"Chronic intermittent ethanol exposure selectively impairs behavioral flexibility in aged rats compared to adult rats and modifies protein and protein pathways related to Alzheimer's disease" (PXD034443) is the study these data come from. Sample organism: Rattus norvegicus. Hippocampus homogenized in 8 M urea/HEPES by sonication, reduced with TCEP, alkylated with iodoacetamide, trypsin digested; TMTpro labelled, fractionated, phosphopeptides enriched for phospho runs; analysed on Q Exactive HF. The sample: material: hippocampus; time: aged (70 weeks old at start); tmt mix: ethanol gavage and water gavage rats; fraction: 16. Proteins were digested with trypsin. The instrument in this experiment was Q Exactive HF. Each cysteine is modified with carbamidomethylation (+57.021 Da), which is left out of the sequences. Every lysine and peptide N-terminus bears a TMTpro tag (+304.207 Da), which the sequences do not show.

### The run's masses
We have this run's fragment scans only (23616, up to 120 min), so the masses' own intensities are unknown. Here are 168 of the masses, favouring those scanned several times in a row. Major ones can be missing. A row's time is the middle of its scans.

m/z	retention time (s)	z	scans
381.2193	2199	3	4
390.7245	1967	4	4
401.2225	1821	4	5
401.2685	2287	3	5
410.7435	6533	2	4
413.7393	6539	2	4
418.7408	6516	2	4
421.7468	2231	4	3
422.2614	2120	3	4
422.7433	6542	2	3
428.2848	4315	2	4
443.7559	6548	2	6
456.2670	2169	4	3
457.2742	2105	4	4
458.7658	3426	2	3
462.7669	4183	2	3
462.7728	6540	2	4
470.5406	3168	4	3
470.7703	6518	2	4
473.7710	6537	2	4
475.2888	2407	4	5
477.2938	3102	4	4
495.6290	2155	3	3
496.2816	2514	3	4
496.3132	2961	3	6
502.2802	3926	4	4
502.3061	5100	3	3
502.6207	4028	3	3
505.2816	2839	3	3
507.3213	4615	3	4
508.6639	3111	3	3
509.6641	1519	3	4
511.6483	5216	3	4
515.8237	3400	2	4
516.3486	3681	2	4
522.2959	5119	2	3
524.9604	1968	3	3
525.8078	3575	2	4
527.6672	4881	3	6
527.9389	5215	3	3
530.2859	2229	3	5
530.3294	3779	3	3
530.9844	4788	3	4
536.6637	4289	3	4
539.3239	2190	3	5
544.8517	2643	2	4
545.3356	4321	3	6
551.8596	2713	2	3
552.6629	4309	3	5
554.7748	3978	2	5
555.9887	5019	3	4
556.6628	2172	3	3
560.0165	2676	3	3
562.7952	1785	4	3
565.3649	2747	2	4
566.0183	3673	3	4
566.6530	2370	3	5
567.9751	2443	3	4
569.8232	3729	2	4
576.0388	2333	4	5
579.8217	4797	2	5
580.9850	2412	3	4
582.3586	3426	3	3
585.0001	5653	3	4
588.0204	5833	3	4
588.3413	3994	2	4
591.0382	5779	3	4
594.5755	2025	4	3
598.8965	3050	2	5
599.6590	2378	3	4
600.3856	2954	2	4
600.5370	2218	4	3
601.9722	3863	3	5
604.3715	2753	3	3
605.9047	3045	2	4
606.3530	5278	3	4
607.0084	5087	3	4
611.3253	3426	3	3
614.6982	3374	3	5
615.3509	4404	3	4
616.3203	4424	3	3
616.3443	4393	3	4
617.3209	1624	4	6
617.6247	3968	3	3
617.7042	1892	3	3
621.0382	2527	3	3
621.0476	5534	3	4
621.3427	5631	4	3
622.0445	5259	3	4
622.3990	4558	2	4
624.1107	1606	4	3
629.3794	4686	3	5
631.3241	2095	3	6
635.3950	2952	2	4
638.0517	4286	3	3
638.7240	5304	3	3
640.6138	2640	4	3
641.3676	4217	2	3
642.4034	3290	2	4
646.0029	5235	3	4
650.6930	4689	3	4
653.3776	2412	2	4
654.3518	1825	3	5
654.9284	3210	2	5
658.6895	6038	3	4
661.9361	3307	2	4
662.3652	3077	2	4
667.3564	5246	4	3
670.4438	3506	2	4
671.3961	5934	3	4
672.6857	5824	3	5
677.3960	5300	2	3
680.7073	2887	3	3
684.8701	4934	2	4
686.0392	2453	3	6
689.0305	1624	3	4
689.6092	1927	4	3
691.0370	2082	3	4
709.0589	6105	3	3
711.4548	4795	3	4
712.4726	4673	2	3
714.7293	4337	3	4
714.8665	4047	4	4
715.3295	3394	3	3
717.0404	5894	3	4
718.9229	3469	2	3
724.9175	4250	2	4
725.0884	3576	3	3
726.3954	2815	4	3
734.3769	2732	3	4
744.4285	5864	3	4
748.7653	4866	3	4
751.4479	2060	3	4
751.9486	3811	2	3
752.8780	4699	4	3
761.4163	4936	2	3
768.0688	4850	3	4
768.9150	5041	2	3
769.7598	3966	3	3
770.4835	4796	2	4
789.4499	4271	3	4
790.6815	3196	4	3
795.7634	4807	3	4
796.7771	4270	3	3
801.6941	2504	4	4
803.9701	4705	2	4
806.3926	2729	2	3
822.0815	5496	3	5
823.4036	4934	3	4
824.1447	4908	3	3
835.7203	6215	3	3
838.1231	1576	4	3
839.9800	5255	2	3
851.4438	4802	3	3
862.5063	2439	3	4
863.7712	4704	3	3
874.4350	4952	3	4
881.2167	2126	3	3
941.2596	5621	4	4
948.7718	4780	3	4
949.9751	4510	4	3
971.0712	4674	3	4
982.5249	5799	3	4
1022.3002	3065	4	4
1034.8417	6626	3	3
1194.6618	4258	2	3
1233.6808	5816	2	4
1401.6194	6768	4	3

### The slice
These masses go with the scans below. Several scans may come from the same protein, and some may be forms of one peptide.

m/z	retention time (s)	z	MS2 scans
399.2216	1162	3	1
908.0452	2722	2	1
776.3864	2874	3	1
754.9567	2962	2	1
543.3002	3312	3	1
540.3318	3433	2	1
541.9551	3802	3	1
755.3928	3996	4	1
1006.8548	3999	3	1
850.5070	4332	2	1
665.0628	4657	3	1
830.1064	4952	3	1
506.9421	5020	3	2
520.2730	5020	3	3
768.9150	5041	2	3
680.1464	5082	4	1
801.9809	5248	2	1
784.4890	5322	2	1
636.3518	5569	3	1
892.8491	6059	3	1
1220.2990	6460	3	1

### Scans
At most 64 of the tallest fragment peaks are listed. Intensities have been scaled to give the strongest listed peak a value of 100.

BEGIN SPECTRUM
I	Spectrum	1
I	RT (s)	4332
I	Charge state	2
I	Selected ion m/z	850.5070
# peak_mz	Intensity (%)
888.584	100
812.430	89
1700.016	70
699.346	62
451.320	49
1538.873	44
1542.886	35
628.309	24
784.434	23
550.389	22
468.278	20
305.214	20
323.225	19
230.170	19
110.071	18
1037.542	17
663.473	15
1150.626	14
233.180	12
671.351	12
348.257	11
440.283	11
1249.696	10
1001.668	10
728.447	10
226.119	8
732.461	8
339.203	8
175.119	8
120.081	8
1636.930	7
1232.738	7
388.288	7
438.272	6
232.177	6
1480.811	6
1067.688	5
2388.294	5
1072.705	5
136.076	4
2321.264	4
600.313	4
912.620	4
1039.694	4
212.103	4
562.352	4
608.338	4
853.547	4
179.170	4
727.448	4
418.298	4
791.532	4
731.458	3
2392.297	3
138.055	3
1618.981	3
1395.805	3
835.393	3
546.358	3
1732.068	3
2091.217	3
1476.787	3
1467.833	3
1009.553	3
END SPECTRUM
Best match: YCALPQIVK (very strong)
Source protein: Phytanoyl-CoA dioxygenase, peroxisomal (Phyh, P57093)
Marked peaks:
136.076: imm(Y)
226.119: int(PQ)
305.214: whole tag
339.203: int(LPQ)
438.272: int(PQIV)
440.283: a1
451.320: y1
468.278: b1
550.389: y2
600.313: a2
628.309: b2
663.473: y3
671.351: a3
699.346: b3
784.434: a4
791.532: y4
812.430: b4
888.584: y5
1001.668: y6
1009.553: a6
1037.542: b6
1072.705: y7
1150.626: b7
1232.738: y8
1249.696: b8
1700.016: p

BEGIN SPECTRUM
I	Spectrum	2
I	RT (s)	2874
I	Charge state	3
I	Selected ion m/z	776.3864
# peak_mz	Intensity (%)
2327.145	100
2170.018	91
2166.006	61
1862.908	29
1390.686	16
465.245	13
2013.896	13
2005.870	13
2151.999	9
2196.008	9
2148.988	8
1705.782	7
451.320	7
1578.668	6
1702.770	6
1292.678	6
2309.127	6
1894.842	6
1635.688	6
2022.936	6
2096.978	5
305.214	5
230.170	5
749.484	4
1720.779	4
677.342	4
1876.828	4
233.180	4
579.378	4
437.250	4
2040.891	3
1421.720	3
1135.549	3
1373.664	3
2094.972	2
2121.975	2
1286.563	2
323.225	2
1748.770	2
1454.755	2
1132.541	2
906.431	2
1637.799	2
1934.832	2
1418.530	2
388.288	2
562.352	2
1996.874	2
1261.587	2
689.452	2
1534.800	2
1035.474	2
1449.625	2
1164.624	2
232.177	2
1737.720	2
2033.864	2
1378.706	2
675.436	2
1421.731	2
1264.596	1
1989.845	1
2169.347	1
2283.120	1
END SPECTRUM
Best match: none found

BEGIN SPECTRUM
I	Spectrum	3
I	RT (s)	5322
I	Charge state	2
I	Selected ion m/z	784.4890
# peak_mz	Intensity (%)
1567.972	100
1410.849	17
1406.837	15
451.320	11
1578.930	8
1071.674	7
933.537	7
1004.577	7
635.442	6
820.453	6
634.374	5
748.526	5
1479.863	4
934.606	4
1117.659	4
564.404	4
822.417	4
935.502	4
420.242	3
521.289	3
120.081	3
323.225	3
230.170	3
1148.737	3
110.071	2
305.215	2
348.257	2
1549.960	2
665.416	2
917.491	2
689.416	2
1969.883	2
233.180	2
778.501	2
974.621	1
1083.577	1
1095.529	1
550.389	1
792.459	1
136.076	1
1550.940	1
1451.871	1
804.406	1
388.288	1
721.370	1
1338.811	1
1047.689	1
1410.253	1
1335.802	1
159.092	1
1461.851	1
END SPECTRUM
Best match: DTLWLALK (very strong)
Source protein: Protein dispatched homolog 2 (Disp2, D3ZBZ6)
Marked peaks:
159.092: imm(W)
305.215: whole tag
420.242: b1
451.320: y1
521.289: b2
564.404: y2
634.374: b3
635.442: y3
748.526: y4
792.459: a4
820.453: b4
933.537: b5
934.606: y5
1004.577: b6
1047.689: y6
1117.659: b7
1148.737: y7
1567.972: p

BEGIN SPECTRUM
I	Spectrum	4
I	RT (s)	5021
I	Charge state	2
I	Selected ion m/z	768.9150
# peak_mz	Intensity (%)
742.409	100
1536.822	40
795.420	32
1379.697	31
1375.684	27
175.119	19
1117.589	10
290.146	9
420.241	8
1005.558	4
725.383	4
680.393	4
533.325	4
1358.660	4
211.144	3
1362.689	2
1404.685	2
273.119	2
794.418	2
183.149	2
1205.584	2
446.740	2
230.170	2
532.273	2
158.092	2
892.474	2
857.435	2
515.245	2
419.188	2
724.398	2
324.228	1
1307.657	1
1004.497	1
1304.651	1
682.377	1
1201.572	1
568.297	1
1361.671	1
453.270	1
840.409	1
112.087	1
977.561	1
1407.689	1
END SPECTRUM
Best match: DLFDPIIEDR (very strong)
Source protein: Creatine kinase B-type (Ckb, P07335)
Marked peaks:
112.087: imm(R-NH3)
158.092: y1-NH3
175.119: y1
183.149: int(PI-CO)
211.144: int(PI)
273.119: y2-NH3
290.146: y2
324.228: int(PII)
419.188: y3
420.241: b1
453.270: int(PIIE)
515.245: y4-NH3
532.273: y4
533.325: b2
568.297: int(PIIED)
680.393: b3
724.398: y6-H2O
725.383: y6-NH3
742.409: y6
795.420: b4
840.409: y7-NH3
857.435: y7
892.474: b5
977.561: a6
1004.497: y8
1005.558: b6
1117.589: y9
1536.822: p

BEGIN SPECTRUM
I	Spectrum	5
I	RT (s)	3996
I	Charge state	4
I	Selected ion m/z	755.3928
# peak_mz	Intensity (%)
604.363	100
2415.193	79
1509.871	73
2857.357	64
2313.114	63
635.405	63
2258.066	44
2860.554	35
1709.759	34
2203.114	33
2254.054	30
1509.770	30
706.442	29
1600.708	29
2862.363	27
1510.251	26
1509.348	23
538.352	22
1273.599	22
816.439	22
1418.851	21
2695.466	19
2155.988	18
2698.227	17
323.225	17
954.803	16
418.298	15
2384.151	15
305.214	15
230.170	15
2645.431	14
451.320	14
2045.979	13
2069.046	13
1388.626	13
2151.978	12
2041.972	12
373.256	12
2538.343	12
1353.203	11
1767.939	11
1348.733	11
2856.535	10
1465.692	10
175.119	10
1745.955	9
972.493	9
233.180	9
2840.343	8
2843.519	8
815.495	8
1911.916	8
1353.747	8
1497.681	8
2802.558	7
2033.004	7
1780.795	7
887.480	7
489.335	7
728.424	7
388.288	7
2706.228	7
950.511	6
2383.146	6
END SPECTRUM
Best match: IADPDAVKPDDWDEDAPSK and a sodium ion in place of a proton (+21.982 Da), position not fixed by the fragments (strong)
Source protein: Calnexin (Canx, P35565)
Marked peaks:
305.214: whole tag
418.298: b1
451.320: y1
489.335: b2
538.352: y2
604.363: b3
635.405: y3
706.442: y4
815.495: int(PDAVK)
816.439: b5
887.480: b6
950.511: y6
1273.599: y8
1388.626: y9
1418.851: b8
1509.770: p++
1600.708: y11
1745.955: b11
2033.004: y12
2069.046: b13
2203.114: y14
2313.114: b15
2384.151: b16
2415.193: y16

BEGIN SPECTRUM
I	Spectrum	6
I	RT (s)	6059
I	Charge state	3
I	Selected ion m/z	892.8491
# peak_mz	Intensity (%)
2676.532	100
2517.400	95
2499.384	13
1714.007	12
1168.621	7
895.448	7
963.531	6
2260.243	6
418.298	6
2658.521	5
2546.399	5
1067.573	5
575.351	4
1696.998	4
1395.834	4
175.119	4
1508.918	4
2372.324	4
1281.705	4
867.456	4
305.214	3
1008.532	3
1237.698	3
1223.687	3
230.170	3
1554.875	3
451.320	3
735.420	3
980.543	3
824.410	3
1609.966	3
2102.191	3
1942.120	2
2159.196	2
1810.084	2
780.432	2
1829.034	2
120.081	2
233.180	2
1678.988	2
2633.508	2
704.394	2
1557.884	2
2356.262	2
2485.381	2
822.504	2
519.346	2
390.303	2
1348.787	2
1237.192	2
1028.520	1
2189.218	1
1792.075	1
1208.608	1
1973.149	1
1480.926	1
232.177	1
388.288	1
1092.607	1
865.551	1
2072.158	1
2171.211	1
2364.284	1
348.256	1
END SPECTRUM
Best match: LTSELDKLTSLYESLSLR (very strong)
Source protein: Serine/threonine-protein kinase MRCK alpha (Cdc42bpa, O54874)
Marked peaks:
175.119: y1
305.214: whole tag
390.303: a1
418.298: b1
519.346: b2
575.351: y5
704.394: y6
735.420: b4
867.456: y7
963.531: b6
980.543: y8
1067.573: y9
1168.621: y10
1281.705: y11
1395.834: b7
1480.926: a8
1508.918: b8
1609.966: b9
1678.988: b10-H2O
1696.998: b10
1714.007: y12
1792.075: b11-H2O
1810.084: b11
1829.034: y13
1942.120: y14
1973.149: b12
2102.191: b13
2171.211: b14-H2O
2189.218: b14
2372.324: b16-NH3
2485.381: b17-NH3
2676.532: p

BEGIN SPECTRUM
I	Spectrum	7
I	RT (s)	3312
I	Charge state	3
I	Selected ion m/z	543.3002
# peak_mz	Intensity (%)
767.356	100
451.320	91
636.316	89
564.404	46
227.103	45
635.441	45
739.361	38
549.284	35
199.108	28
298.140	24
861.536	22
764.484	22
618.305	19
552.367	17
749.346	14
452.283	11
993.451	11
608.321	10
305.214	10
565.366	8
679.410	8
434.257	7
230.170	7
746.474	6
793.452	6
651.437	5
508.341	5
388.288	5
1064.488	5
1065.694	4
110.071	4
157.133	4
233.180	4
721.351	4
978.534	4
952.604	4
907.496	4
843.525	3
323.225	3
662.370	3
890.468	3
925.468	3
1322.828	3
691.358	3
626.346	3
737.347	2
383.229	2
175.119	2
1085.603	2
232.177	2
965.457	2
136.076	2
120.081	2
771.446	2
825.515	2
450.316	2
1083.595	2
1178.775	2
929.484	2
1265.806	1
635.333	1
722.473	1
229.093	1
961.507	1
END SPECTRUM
Best match: EDSMPEALK (very strong)
Source protein: FERM, ARHGEF and pleckstrin domain-containing protein 1 (Farp1, F1LYQ8)
Marked peaks:
199.108: int(PE-CO)
227.103: int(PE)
298.140: int(PEA)
305.214: whole tag
434.257: b1
451.320: y1
549.284: b2
564.404: y2
608.321: a3
618.305: b3-H2O
635.441: y3
636.316: b3
739.361: a4
746.474: y4-H2O
749.346: b4-H2O
764.484: y4
767.356: b4
843.525: y5-H2O
861.536: y5
965.457: a6
993.451: b6
1064.488: b7
Apparently also in the isolation window: FINNNAVTK, 3+, precursor 543.66. Ions: y2 552.367, b2 565.366, y3 651.437, b3 679.410, y4 722.473, b4 793.452, b5 907.496, b6 978.534

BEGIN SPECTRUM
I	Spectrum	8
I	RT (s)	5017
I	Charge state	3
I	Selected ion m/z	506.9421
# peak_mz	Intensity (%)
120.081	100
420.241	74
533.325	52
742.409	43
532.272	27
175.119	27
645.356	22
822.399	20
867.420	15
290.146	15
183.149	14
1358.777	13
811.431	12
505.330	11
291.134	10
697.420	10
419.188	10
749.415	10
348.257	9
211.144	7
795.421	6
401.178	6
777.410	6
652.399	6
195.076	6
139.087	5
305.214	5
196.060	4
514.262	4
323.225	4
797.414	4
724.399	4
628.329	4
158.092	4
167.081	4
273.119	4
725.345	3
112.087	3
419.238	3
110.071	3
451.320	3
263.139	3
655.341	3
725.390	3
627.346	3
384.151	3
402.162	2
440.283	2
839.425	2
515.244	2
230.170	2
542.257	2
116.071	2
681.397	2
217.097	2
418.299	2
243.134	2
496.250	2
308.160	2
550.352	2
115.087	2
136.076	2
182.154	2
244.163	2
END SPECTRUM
Against scan 4, this peptide measures about 18.01 Da lighter. The peaks in common include scan 4's b1, b2, y1, y2, y3, y4 and y6. Moved by the same mass: that scan's b4 to 777.410, y7 to 839.425.
Best match: DLFD[-18.0106]PIIEDR (strong)
Source protein: Creatine kinase B-type (Ckb, P07335)
Marked peaks:
112.087: imm(R-NH3)
120.081: imm(F)
158.092: y1-NH3
167.081: int(D[-18.0106]P-CO)
175.119: y1
183.149: int(PI-CO)
195.076: int(D[-18.0106]P)
211.144: int(PI)
243.134: int(IE)
273.119: y2-NH3
290.146: y2
305.214: whole tag
308.160: int(D[-18.0106]PI)
401.178: y3-H2O
402.162: y3-NH3
419.188: y3
420.241: b1
505.330: a2
514.262: y4-H2O
515.244: y4-NH3
532.272: y4
533.325: b2
627.346: y5-H2O
628.329: y5-NH3
645.356: y5
652.399: a3
724.399: y6-H2O
725.390: y6-NH3
742.409: y6
749.415: a4
777.410: b4
822.399: y7-NH3
839.425: y7

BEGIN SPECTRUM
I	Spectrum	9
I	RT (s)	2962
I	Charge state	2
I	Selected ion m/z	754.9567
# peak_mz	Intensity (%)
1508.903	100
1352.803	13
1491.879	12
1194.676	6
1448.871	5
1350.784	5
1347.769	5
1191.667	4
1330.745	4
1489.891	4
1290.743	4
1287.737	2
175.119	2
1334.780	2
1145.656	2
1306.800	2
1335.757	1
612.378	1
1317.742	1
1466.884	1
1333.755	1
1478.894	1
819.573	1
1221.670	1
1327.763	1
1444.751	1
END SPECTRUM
Best match: FSEVLKR with a sodium ion in place of a proton (+21.982 Da); the site is not settled (weak)
Source protein: Creatine kinase B-type (Ckb, P07335), if the peptide is right
Marked peaks:
175.119: y1
819.573: y4
1306.800: a6
1317.742: b6-NH3
1334.780: b6
1508.903: p

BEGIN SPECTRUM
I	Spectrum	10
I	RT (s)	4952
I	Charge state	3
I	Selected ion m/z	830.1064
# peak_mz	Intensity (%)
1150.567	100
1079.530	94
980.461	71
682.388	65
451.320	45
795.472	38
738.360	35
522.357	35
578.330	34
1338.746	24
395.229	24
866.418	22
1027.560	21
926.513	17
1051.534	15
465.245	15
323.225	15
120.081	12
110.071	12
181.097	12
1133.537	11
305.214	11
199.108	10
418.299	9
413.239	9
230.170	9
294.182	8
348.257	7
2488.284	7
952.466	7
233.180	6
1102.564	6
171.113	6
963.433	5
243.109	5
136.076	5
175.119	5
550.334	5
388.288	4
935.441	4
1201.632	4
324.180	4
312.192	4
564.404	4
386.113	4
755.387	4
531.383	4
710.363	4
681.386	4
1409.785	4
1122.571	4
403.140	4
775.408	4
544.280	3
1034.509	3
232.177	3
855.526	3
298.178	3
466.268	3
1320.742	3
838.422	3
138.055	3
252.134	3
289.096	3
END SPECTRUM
Best match: CICQNVAPTLTMLCAK (very strong)
Source protein: Leucine-rich repeat and fibronectin type III domain-containing protein 1 (Lrfn1, P0C7J6)
Marked peaks:
171.113: int(VA)
181.097: int(PT-H2O)
199.108: int(PT)
243.109: int(QN)
289.096: int(CQ)
294.182: int(PTL-H2O)
305.214: whole tag
312.192: int(PTL)
403.140: int(CQN)
413.239: int(PTLT)
451.320: y1
465.245: b1
522.357: y2
544.280: int(PTLTM)
550.334: a2
578.330: b2
682.388: y3
710.363: a3
738.360: b3
795.472: y4
838.422: a4
866.418: b4
926.513: y5
952.466: a5
963.433: b5-NH3
980.461: b5
1027.560: y6
1051.534: a6
1079.530: b6
1122.571: a7
1133.537: b7-NH3
1150.567: b7
1320.742: y9-H2O
1338.746: y9
1409.785: y10

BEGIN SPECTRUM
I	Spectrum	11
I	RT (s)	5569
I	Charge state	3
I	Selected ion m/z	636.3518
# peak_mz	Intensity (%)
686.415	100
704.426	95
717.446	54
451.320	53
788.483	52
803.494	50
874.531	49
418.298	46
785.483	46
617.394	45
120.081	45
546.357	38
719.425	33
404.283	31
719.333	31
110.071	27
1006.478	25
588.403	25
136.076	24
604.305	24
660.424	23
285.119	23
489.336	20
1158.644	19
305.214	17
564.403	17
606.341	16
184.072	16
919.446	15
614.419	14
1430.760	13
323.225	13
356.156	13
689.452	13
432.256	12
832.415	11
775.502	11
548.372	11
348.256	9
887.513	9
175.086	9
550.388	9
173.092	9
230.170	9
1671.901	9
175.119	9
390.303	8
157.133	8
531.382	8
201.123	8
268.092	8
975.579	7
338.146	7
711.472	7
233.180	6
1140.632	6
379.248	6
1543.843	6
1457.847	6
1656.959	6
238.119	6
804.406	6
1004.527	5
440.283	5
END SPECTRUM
Best match: LAVEALSSLDGDLSGR (very strong)
Source protein: Creatine kinase B-type (Ckb, P07335)
Marked peaks:
175.119: y1
305.214: whole tag
390.303: a1
418.298: b1
432.256: y4
489.336: b2
588.403: b3
604.305: y6
689.452: a4
717.446: b4
719.333: y7
788.483: b5
832.415: y8
919.446: y9
1006.478: y10

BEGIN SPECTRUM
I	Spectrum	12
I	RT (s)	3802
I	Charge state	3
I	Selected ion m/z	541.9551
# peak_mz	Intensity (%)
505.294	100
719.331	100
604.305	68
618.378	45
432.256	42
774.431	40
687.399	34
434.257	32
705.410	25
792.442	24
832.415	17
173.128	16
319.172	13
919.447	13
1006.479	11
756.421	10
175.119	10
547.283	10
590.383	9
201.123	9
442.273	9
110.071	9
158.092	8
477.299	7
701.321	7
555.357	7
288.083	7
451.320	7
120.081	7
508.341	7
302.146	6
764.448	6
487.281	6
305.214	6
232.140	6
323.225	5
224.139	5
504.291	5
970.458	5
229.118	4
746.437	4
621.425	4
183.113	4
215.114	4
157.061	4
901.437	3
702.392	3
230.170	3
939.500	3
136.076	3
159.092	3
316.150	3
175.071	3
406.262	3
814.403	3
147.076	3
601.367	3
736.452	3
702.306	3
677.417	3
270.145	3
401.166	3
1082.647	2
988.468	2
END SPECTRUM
Compared with scan 11, this peptide measures about 283.19 Da lighter. Recurring here: scan 11's y1, y4, y6, y7, y8, y9 and y10. Moved by the same mass: that scan's b4 to 434.257 (b1 here), b5 to 505.294 (b2 here).
Best match: EALSSLDGDLSGR (very strong)
Source protein: Creatine kinase B-type (Ckb, P07335)
Marked peaks:
147.076: int(SS-CO)
157.061: int(SS-H2O)
158.092: y1-NH3
173.128: int(LS-CO)
175.071: int(SS)
175.119: y1
183.113: int(LS-H2O)
201.123: int(LS)
215.114: y2-NH3
229.118: int(LD)
232.140: y2
288.083: int(DGD)
302.146: y3-NH3
305.214: whole tag
316.150: int(SLD)
319.172: y3
401.166: int(LDGD)
406.262: a1
432.256: y4
434.257: b1
477.299: a2
487.281: b2-H2O
505.294: b2
547.283: y5
590.383: a3
604.305: y6
618.378: b3
677.417: a4
687.399: b4-H2O
701.321: y7-H2O
702.306: y7-NH3
705.410: b4
719.331: y7
764.448: a5
774.431: b5-H2O
792.442: b5
814.403: y8-H2O
832.415: y8
901.437: y9-H2O
919.447: y9
988.468: y10-H2O
1006.479: y10

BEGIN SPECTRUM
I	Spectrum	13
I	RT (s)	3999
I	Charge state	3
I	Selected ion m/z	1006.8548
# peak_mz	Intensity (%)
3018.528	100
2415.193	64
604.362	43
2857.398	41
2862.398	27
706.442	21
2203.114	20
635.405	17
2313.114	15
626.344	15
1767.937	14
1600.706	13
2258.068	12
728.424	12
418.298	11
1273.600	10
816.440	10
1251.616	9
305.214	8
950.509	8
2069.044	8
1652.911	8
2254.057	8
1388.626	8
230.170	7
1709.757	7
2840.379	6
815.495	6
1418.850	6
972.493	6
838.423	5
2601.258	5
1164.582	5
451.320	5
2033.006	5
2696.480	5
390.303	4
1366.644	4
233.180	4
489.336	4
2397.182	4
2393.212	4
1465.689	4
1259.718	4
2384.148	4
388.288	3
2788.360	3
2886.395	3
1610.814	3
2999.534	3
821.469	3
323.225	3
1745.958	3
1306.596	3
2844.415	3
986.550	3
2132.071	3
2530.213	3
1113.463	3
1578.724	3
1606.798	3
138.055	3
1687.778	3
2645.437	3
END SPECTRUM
Same neutral mass as scan 5, at another charge and at about the same time. A modification may sit on another residue here, which would move the fragments between the two sites. Recurring here: scan 5's y3, y4, y6, y9, y11, y12, y14 and y16.
Best match: IADPDAVKPDDWDEDAPSK, carrying a sodium ion in place of a proton (+21.982 Da) at an undetermined site (strong)
Source protein: Calnexin (Canx, P35565)
Marked peaks:
305.214: whole tag
390.303: a1
418.298: b1
451.320: y1
489.336: b2
604.362: b3
635.405: y3
706.442: y4
815.495: int(PDAVK)
816.440: b5
821.469: y5
950.509: y6
986.550: b7
1251.616: y8
1388.626: y9
1418.850: b8
1600.706: y11
1767.937: b11
2033.006: y12
2069.044: b13
2132.071: y13
2203.114: y14
2313.114: b15
2384.148: b16
2397.182: y16-H2O
2415.193: y16
2530.213: y17
2601.258: y18

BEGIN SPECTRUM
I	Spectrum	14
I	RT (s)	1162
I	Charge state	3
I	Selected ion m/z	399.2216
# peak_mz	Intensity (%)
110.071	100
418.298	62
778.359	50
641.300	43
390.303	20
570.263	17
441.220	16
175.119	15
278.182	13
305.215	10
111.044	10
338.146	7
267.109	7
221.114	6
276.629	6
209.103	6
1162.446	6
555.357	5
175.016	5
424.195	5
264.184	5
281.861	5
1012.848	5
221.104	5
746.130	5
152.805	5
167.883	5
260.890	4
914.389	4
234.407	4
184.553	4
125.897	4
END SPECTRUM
Best match: LHAEHER (very strong)
Source protein: ELKS/Rab6-interacting/CAST family member 1 (Erc1, Q811U3)
Marked peaks:
110.071: imm(H)
175.119: y1
209.103: int(HA)
221.114: y3++
267.109: int(EH)
276.629: y4-H2O++
278.182: b2++
305.215: whole tag
338.146: int(HAE)
390.303: a1
418.298: b1
424.195: y3-NH3
441.220: y3
555.357: b2
570.263: y4
641.300: y5
778.359: y6

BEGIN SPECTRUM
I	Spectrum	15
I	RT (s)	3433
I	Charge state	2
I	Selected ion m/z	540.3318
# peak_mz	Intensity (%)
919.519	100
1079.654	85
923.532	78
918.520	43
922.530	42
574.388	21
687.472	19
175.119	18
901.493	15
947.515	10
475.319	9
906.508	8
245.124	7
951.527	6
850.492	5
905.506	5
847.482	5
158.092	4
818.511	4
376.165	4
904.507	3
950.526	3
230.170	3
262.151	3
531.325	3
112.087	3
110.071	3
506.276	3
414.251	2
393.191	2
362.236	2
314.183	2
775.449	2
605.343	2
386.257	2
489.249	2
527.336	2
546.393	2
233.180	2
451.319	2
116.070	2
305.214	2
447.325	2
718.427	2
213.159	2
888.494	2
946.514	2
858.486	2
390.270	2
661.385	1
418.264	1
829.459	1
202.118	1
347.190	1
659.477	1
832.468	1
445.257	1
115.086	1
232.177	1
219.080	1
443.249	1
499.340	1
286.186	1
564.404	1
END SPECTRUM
Best match: GLVLMSR (very strong)
Source protein: Calnexin (Canx, P35565)
Marked peaks:
112.087: imm(R-NH3)
158.092: y1-NH3
175.119: y1
245.124: y2-NH3
262.151: y2
305.214: whole tag
362.236: b1
376.165: y3-NH3
393.191: y3
447.325: a2
475.319: b2
489.249: y4-NH3
506.276: y4
531.325: p-H2O++
546.393: a3
574.388: b3
605.343: y5
659.477: a4
687.472: b4
718.427: y6
818.511: b5
1079.654: p

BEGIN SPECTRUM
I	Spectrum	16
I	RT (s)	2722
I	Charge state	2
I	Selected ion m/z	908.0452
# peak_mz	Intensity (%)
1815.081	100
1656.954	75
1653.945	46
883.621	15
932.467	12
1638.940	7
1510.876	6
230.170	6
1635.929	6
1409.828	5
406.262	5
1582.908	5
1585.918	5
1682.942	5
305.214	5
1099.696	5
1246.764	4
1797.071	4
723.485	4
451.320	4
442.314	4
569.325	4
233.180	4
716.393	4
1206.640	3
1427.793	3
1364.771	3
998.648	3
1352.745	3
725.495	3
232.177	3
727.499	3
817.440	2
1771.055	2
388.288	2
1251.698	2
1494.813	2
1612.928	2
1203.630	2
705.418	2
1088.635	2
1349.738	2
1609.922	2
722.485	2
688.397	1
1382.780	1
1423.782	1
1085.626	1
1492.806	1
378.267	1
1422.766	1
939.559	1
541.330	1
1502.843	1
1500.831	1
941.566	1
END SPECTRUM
Best match: TYFTDKK (very strong)
Source protein: Calnexin (Canx, P35565)
Marked peaks:
305.214: whole tag
378.267: a1
406.262: b1
451.320: y1
541.330: a2
569.325: b2
688.397: a3
705.418: y6++
716.393: b3
817.440: b4
883.621: y2
932.467: b5
998.648: y3
1099.696: y4
1246.764: y5
1364.771: b6
1409.828: y6
1815.081: p

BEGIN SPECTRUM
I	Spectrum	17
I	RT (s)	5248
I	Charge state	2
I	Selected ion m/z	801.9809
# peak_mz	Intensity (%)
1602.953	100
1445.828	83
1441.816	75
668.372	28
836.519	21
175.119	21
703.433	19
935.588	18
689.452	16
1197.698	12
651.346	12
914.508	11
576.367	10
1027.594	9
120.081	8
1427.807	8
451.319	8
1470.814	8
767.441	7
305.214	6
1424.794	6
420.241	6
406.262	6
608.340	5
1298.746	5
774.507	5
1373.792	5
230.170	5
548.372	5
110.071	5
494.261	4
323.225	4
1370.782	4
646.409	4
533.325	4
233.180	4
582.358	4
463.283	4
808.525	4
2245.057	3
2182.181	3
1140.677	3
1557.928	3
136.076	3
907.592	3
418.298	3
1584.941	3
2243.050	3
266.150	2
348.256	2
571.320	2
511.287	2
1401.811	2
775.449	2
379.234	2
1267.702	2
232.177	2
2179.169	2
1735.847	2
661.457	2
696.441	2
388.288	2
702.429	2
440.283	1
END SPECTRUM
Best match: TGLLFVPPAIDR (very strong)
Source protein: Leucine-rich repeat and fibronectin type III domain-containing protein 1 (Lrfn1, P0C7J6)
Marked peaks:
120.081: imm(F)
175.119: y1
266.150: int(PPA)
305.214: whole tag
379.234: int(PPAI)
406.262: b1
463.283: b2
494.261: int(PPAID)
548.372: a3
571.320: y5
576.367: b3
651.346: y6-NH3
661.457: a4
668.372: y6
689.452: b4
767.441: y7
808.525: a5
836.519: b5
907.592: a6
914.508: y8
935.588: b6
1027.594: y9
1140.677: y10
1197.698: y11
1602.953: p

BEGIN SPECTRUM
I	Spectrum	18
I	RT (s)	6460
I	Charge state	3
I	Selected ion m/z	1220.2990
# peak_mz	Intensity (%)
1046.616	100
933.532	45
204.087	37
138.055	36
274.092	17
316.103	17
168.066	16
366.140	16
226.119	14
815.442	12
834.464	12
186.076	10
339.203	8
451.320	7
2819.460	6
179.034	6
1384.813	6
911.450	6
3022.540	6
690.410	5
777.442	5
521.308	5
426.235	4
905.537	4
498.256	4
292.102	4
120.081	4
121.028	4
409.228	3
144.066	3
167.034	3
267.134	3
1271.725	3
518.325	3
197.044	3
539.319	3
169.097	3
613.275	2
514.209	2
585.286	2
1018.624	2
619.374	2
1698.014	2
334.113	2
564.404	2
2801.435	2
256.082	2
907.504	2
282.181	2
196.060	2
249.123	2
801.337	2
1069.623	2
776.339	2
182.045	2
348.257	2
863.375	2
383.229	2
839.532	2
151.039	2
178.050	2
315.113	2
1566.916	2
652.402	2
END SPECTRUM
Best match: unassigned

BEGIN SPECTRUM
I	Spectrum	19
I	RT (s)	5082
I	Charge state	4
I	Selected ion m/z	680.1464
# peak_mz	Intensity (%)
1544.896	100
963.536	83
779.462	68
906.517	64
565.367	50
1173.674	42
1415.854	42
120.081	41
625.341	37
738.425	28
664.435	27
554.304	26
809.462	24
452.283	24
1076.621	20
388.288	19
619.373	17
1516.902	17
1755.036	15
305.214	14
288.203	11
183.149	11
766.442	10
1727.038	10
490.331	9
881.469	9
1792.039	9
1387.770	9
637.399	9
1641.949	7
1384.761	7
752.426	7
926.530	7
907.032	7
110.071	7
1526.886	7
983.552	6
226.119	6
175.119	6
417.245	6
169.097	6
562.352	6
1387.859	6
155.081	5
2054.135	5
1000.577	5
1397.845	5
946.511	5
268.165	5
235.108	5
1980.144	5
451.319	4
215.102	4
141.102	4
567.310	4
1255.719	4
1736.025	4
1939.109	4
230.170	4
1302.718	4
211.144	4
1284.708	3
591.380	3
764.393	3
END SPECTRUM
Best match: FLVDFGKEPLGPALAHELR (very strong)
Source protein: Methanethiol oxidase (Selenbp1, Q8VIF7)
Marked peaks:
110.071: imm(H)
120.081: imm(F)
141.102: int(PA-CO)
155.081: int(GP)
169.097: int(PA)
175.119: y1
183.149: int(PL-CO)
211.144: int(PL)
215.102: int(VD)
226.119: int(GPA)
268.165: int(PLG)
288.203: y2
305.214: whole tag
417.245: y3
452.283: b1
490.331: int(GK)
554.304: y4
562.352: int(KE)
565.367: b2
619.373: int(GKE)
625.341: y5
637.399: int(FGK)
664.435: b3
738.425: y6
752.426: int(DFGK)
766.442: int(FGKE)
779.462: b4
809.462: y7
906.517: y8
926.530: b5
946.511: y9-NH3
963.536: y9
983.552: b6
1076.621: y10
1173.674: y11
1284.708: y12-H2O
1302.718: y12
1387.859: a7
1397.845: b7-H2O
1415.854: b7
1516.902: a8
1526.886: b8-H2O
1544.896: b8
1641.949: b9
1727.038: a10
1755.036: b10
1792.039: y14
1939.109: y15
1980.144: b13
2054.135: y16

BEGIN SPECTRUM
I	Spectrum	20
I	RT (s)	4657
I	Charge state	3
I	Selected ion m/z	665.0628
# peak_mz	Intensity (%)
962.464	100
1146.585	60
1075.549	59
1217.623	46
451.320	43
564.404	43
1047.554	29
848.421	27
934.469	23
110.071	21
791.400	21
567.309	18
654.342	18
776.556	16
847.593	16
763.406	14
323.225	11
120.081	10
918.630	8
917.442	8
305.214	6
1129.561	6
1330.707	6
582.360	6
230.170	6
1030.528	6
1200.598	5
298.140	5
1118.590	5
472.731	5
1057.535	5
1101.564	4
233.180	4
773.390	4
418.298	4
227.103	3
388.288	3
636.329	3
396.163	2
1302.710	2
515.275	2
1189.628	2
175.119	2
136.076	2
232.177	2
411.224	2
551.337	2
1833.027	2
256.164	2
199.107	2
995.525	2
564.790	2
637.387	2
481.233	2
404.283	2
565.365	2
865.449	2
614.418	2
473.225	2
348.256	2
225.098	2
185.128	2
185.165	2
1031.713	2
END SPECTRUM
Best match: FDSHGNLAALVLK (very strong)
Source protein: Protein dispatched homolog 2 (Disp2, D3ZBZ6)
Marked peaks:
110.071: imm(H)
120.081: imm(F)
185.128: int(LA)
225.098: int(SH)
256.164: int(LAA)
305.214: whole tag
396.163: int(SHGN)
451.320: y1
472.731: b6-H2O++
473.225: b6-NH3++
564.404: y2
564.790: b8-H2O++
567.309: b2
636.329: b3-H2O
654.342: b3
763.406: a4
773.390: b4-H2O
776.556: y4
791.400: b4
847.593: y5
848.421: b5
918.630: y6
934.469: a6
962.464: b6
1031.713: y7
1047.554: a7
1057.535: b7-H2O
1075.549: b7
1118.590: a8
1129.561: b8-NH3
1146.585: b8
1189.628: a9
1200.598: b9-NH3
1217.623: b9
1302.710: a10
1330.707: b10

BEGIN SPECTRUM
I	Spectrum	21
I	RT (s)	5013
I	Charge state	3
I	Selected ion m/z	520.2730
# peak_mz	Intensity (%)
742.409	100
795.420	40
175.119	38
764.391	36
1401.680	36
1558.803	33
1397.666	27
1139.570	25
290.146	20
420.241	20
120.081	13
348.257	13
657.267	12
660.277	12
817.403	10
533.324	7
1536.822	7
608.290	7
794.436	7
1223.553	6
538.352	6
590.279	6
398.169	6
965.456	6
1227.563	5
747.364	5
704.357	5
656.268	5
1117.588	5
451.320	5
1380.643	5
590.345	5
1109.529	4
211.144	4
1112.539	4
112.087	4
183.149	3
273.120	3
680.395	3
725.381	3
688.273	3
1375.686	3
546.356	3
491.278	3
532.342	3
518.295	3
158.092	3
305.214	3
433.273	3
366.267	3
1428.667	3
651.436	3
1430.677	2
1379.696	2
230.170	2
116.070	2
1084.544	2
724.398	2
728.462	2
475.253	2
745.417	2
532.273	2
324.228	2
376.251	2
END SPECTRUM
Compared with scan 4, this peptide measures about 21.98 Da heavier. Recurring here: that scan's b1, b2, b3, y1, y2, y4 and y6. Moved by the same mass: scan 4's b4 to 817.403, y9 to 1139.570.
Best match: DLFDPIIEDR with a sodium ion in place of a proton (+21.982 Da) (unlocalised) (strong)
Source protein: Creatine kinase B-type (Ckb, P07335)
Marked peaks:
112.087: imm(R-NH3)
120.081: imm(F)
158.092: y1-NH3
175.119: y1
183.149: int(PI-CO)
211.144: int(PI)
273.120: y2-NH3
290.146: y2
305.214: whole tag
324.228: int(PII)
398.169: int(LFD[+21.9819])
420.241: b1
532.273: y4
533.324: b2
680.395: b3
724.398: y6-H2O
725.381: y6-NH3
742.409: y6
817.403: b4
1139.570: y9
1558.803: p

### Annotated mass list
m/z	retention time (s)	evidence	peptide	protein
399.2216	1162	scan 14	LHAEHER	Erc1
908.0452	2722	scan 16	TYFTDKK	Canx
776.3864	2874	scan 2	unassigned	-
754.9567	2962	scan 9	FSEVLKR plus a sodium ion in place of a proton (+21.982 Da), site not determined (only a guess)	Ckb, if the peptide is right
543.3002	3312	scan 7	EDSMPEALK	Farp1
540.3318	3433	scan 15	GLVLMSR	Canx
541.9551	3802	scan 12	EALSSLDGDLSGR	Ckb
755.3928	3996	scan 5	IADPDAVKPDDWDEDAPSK, carrying a sodium ion in place of a proton (+21.982 Da) at an undetermined site	Canx
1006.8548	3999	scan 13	IADPDAVKPDDWDEDAPSK and a sodium ion in place of a proton (+21.982 Da), position not fixed by the fragments	Canx
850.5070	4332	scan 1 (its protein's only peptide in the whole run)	YCALPQIVK	Phyh (rests on one peptide)
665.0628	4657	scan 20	FDSHGNLAALVLK	Disp2
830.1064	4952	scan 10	CICQNVAPTLTMLCAK	Lrfn1
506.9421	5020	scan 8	DLFD[-18.0106]PIIEDR	Ckb
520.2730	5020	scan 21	DLFDPIIEDR with a sodium ion in place of a proton (+21.982 Da); the site is not settled	Ckb
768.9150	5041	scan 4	DLFDPIIEDR	Ckb
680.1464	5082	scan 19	FLVDFGKEPLGPALAHELR	Selenbp1
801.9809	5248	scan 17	TGLLFVPPAIDR	Lrfn1
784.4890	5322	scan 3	DTLWLALK	Disp2
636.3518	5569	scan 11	LAVEALSSLDGDLSGR	Ckb
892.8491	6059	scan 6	LTSELDKLTSLYESLSLR	Cdc42bpa
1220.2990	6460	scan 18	unassigned	-

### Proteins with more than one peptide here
- Scans 3 and 20: 2 peptides of Protein dispatched homolog 2 (Disp2, D3ZBZ6). These scans cover residues 849-861 and 1283-1290 of its 1346 residues.
- Scans 4, 8, 11, 12 and 21: 3 peptides of Creatine kinase B-type (Ckb, P07335). These scans cover residues 87-96 and 157-172 of its 381 residues. Scan 9 may belong here too.
- Scans 5, 13, 15 and 16: 3 peptides of Calnexin (Canx, P35565). These scans cover residues 120-126, 229-235 and 294-312 of its 591 residues.
- Scans 10 and 17: 2 peptides of Leucine-rich repeat and fibronectin type III domain-containing protein 1 (Lrfn1, P0C7J6). These scans cover residues 38-65 of its 766 residues.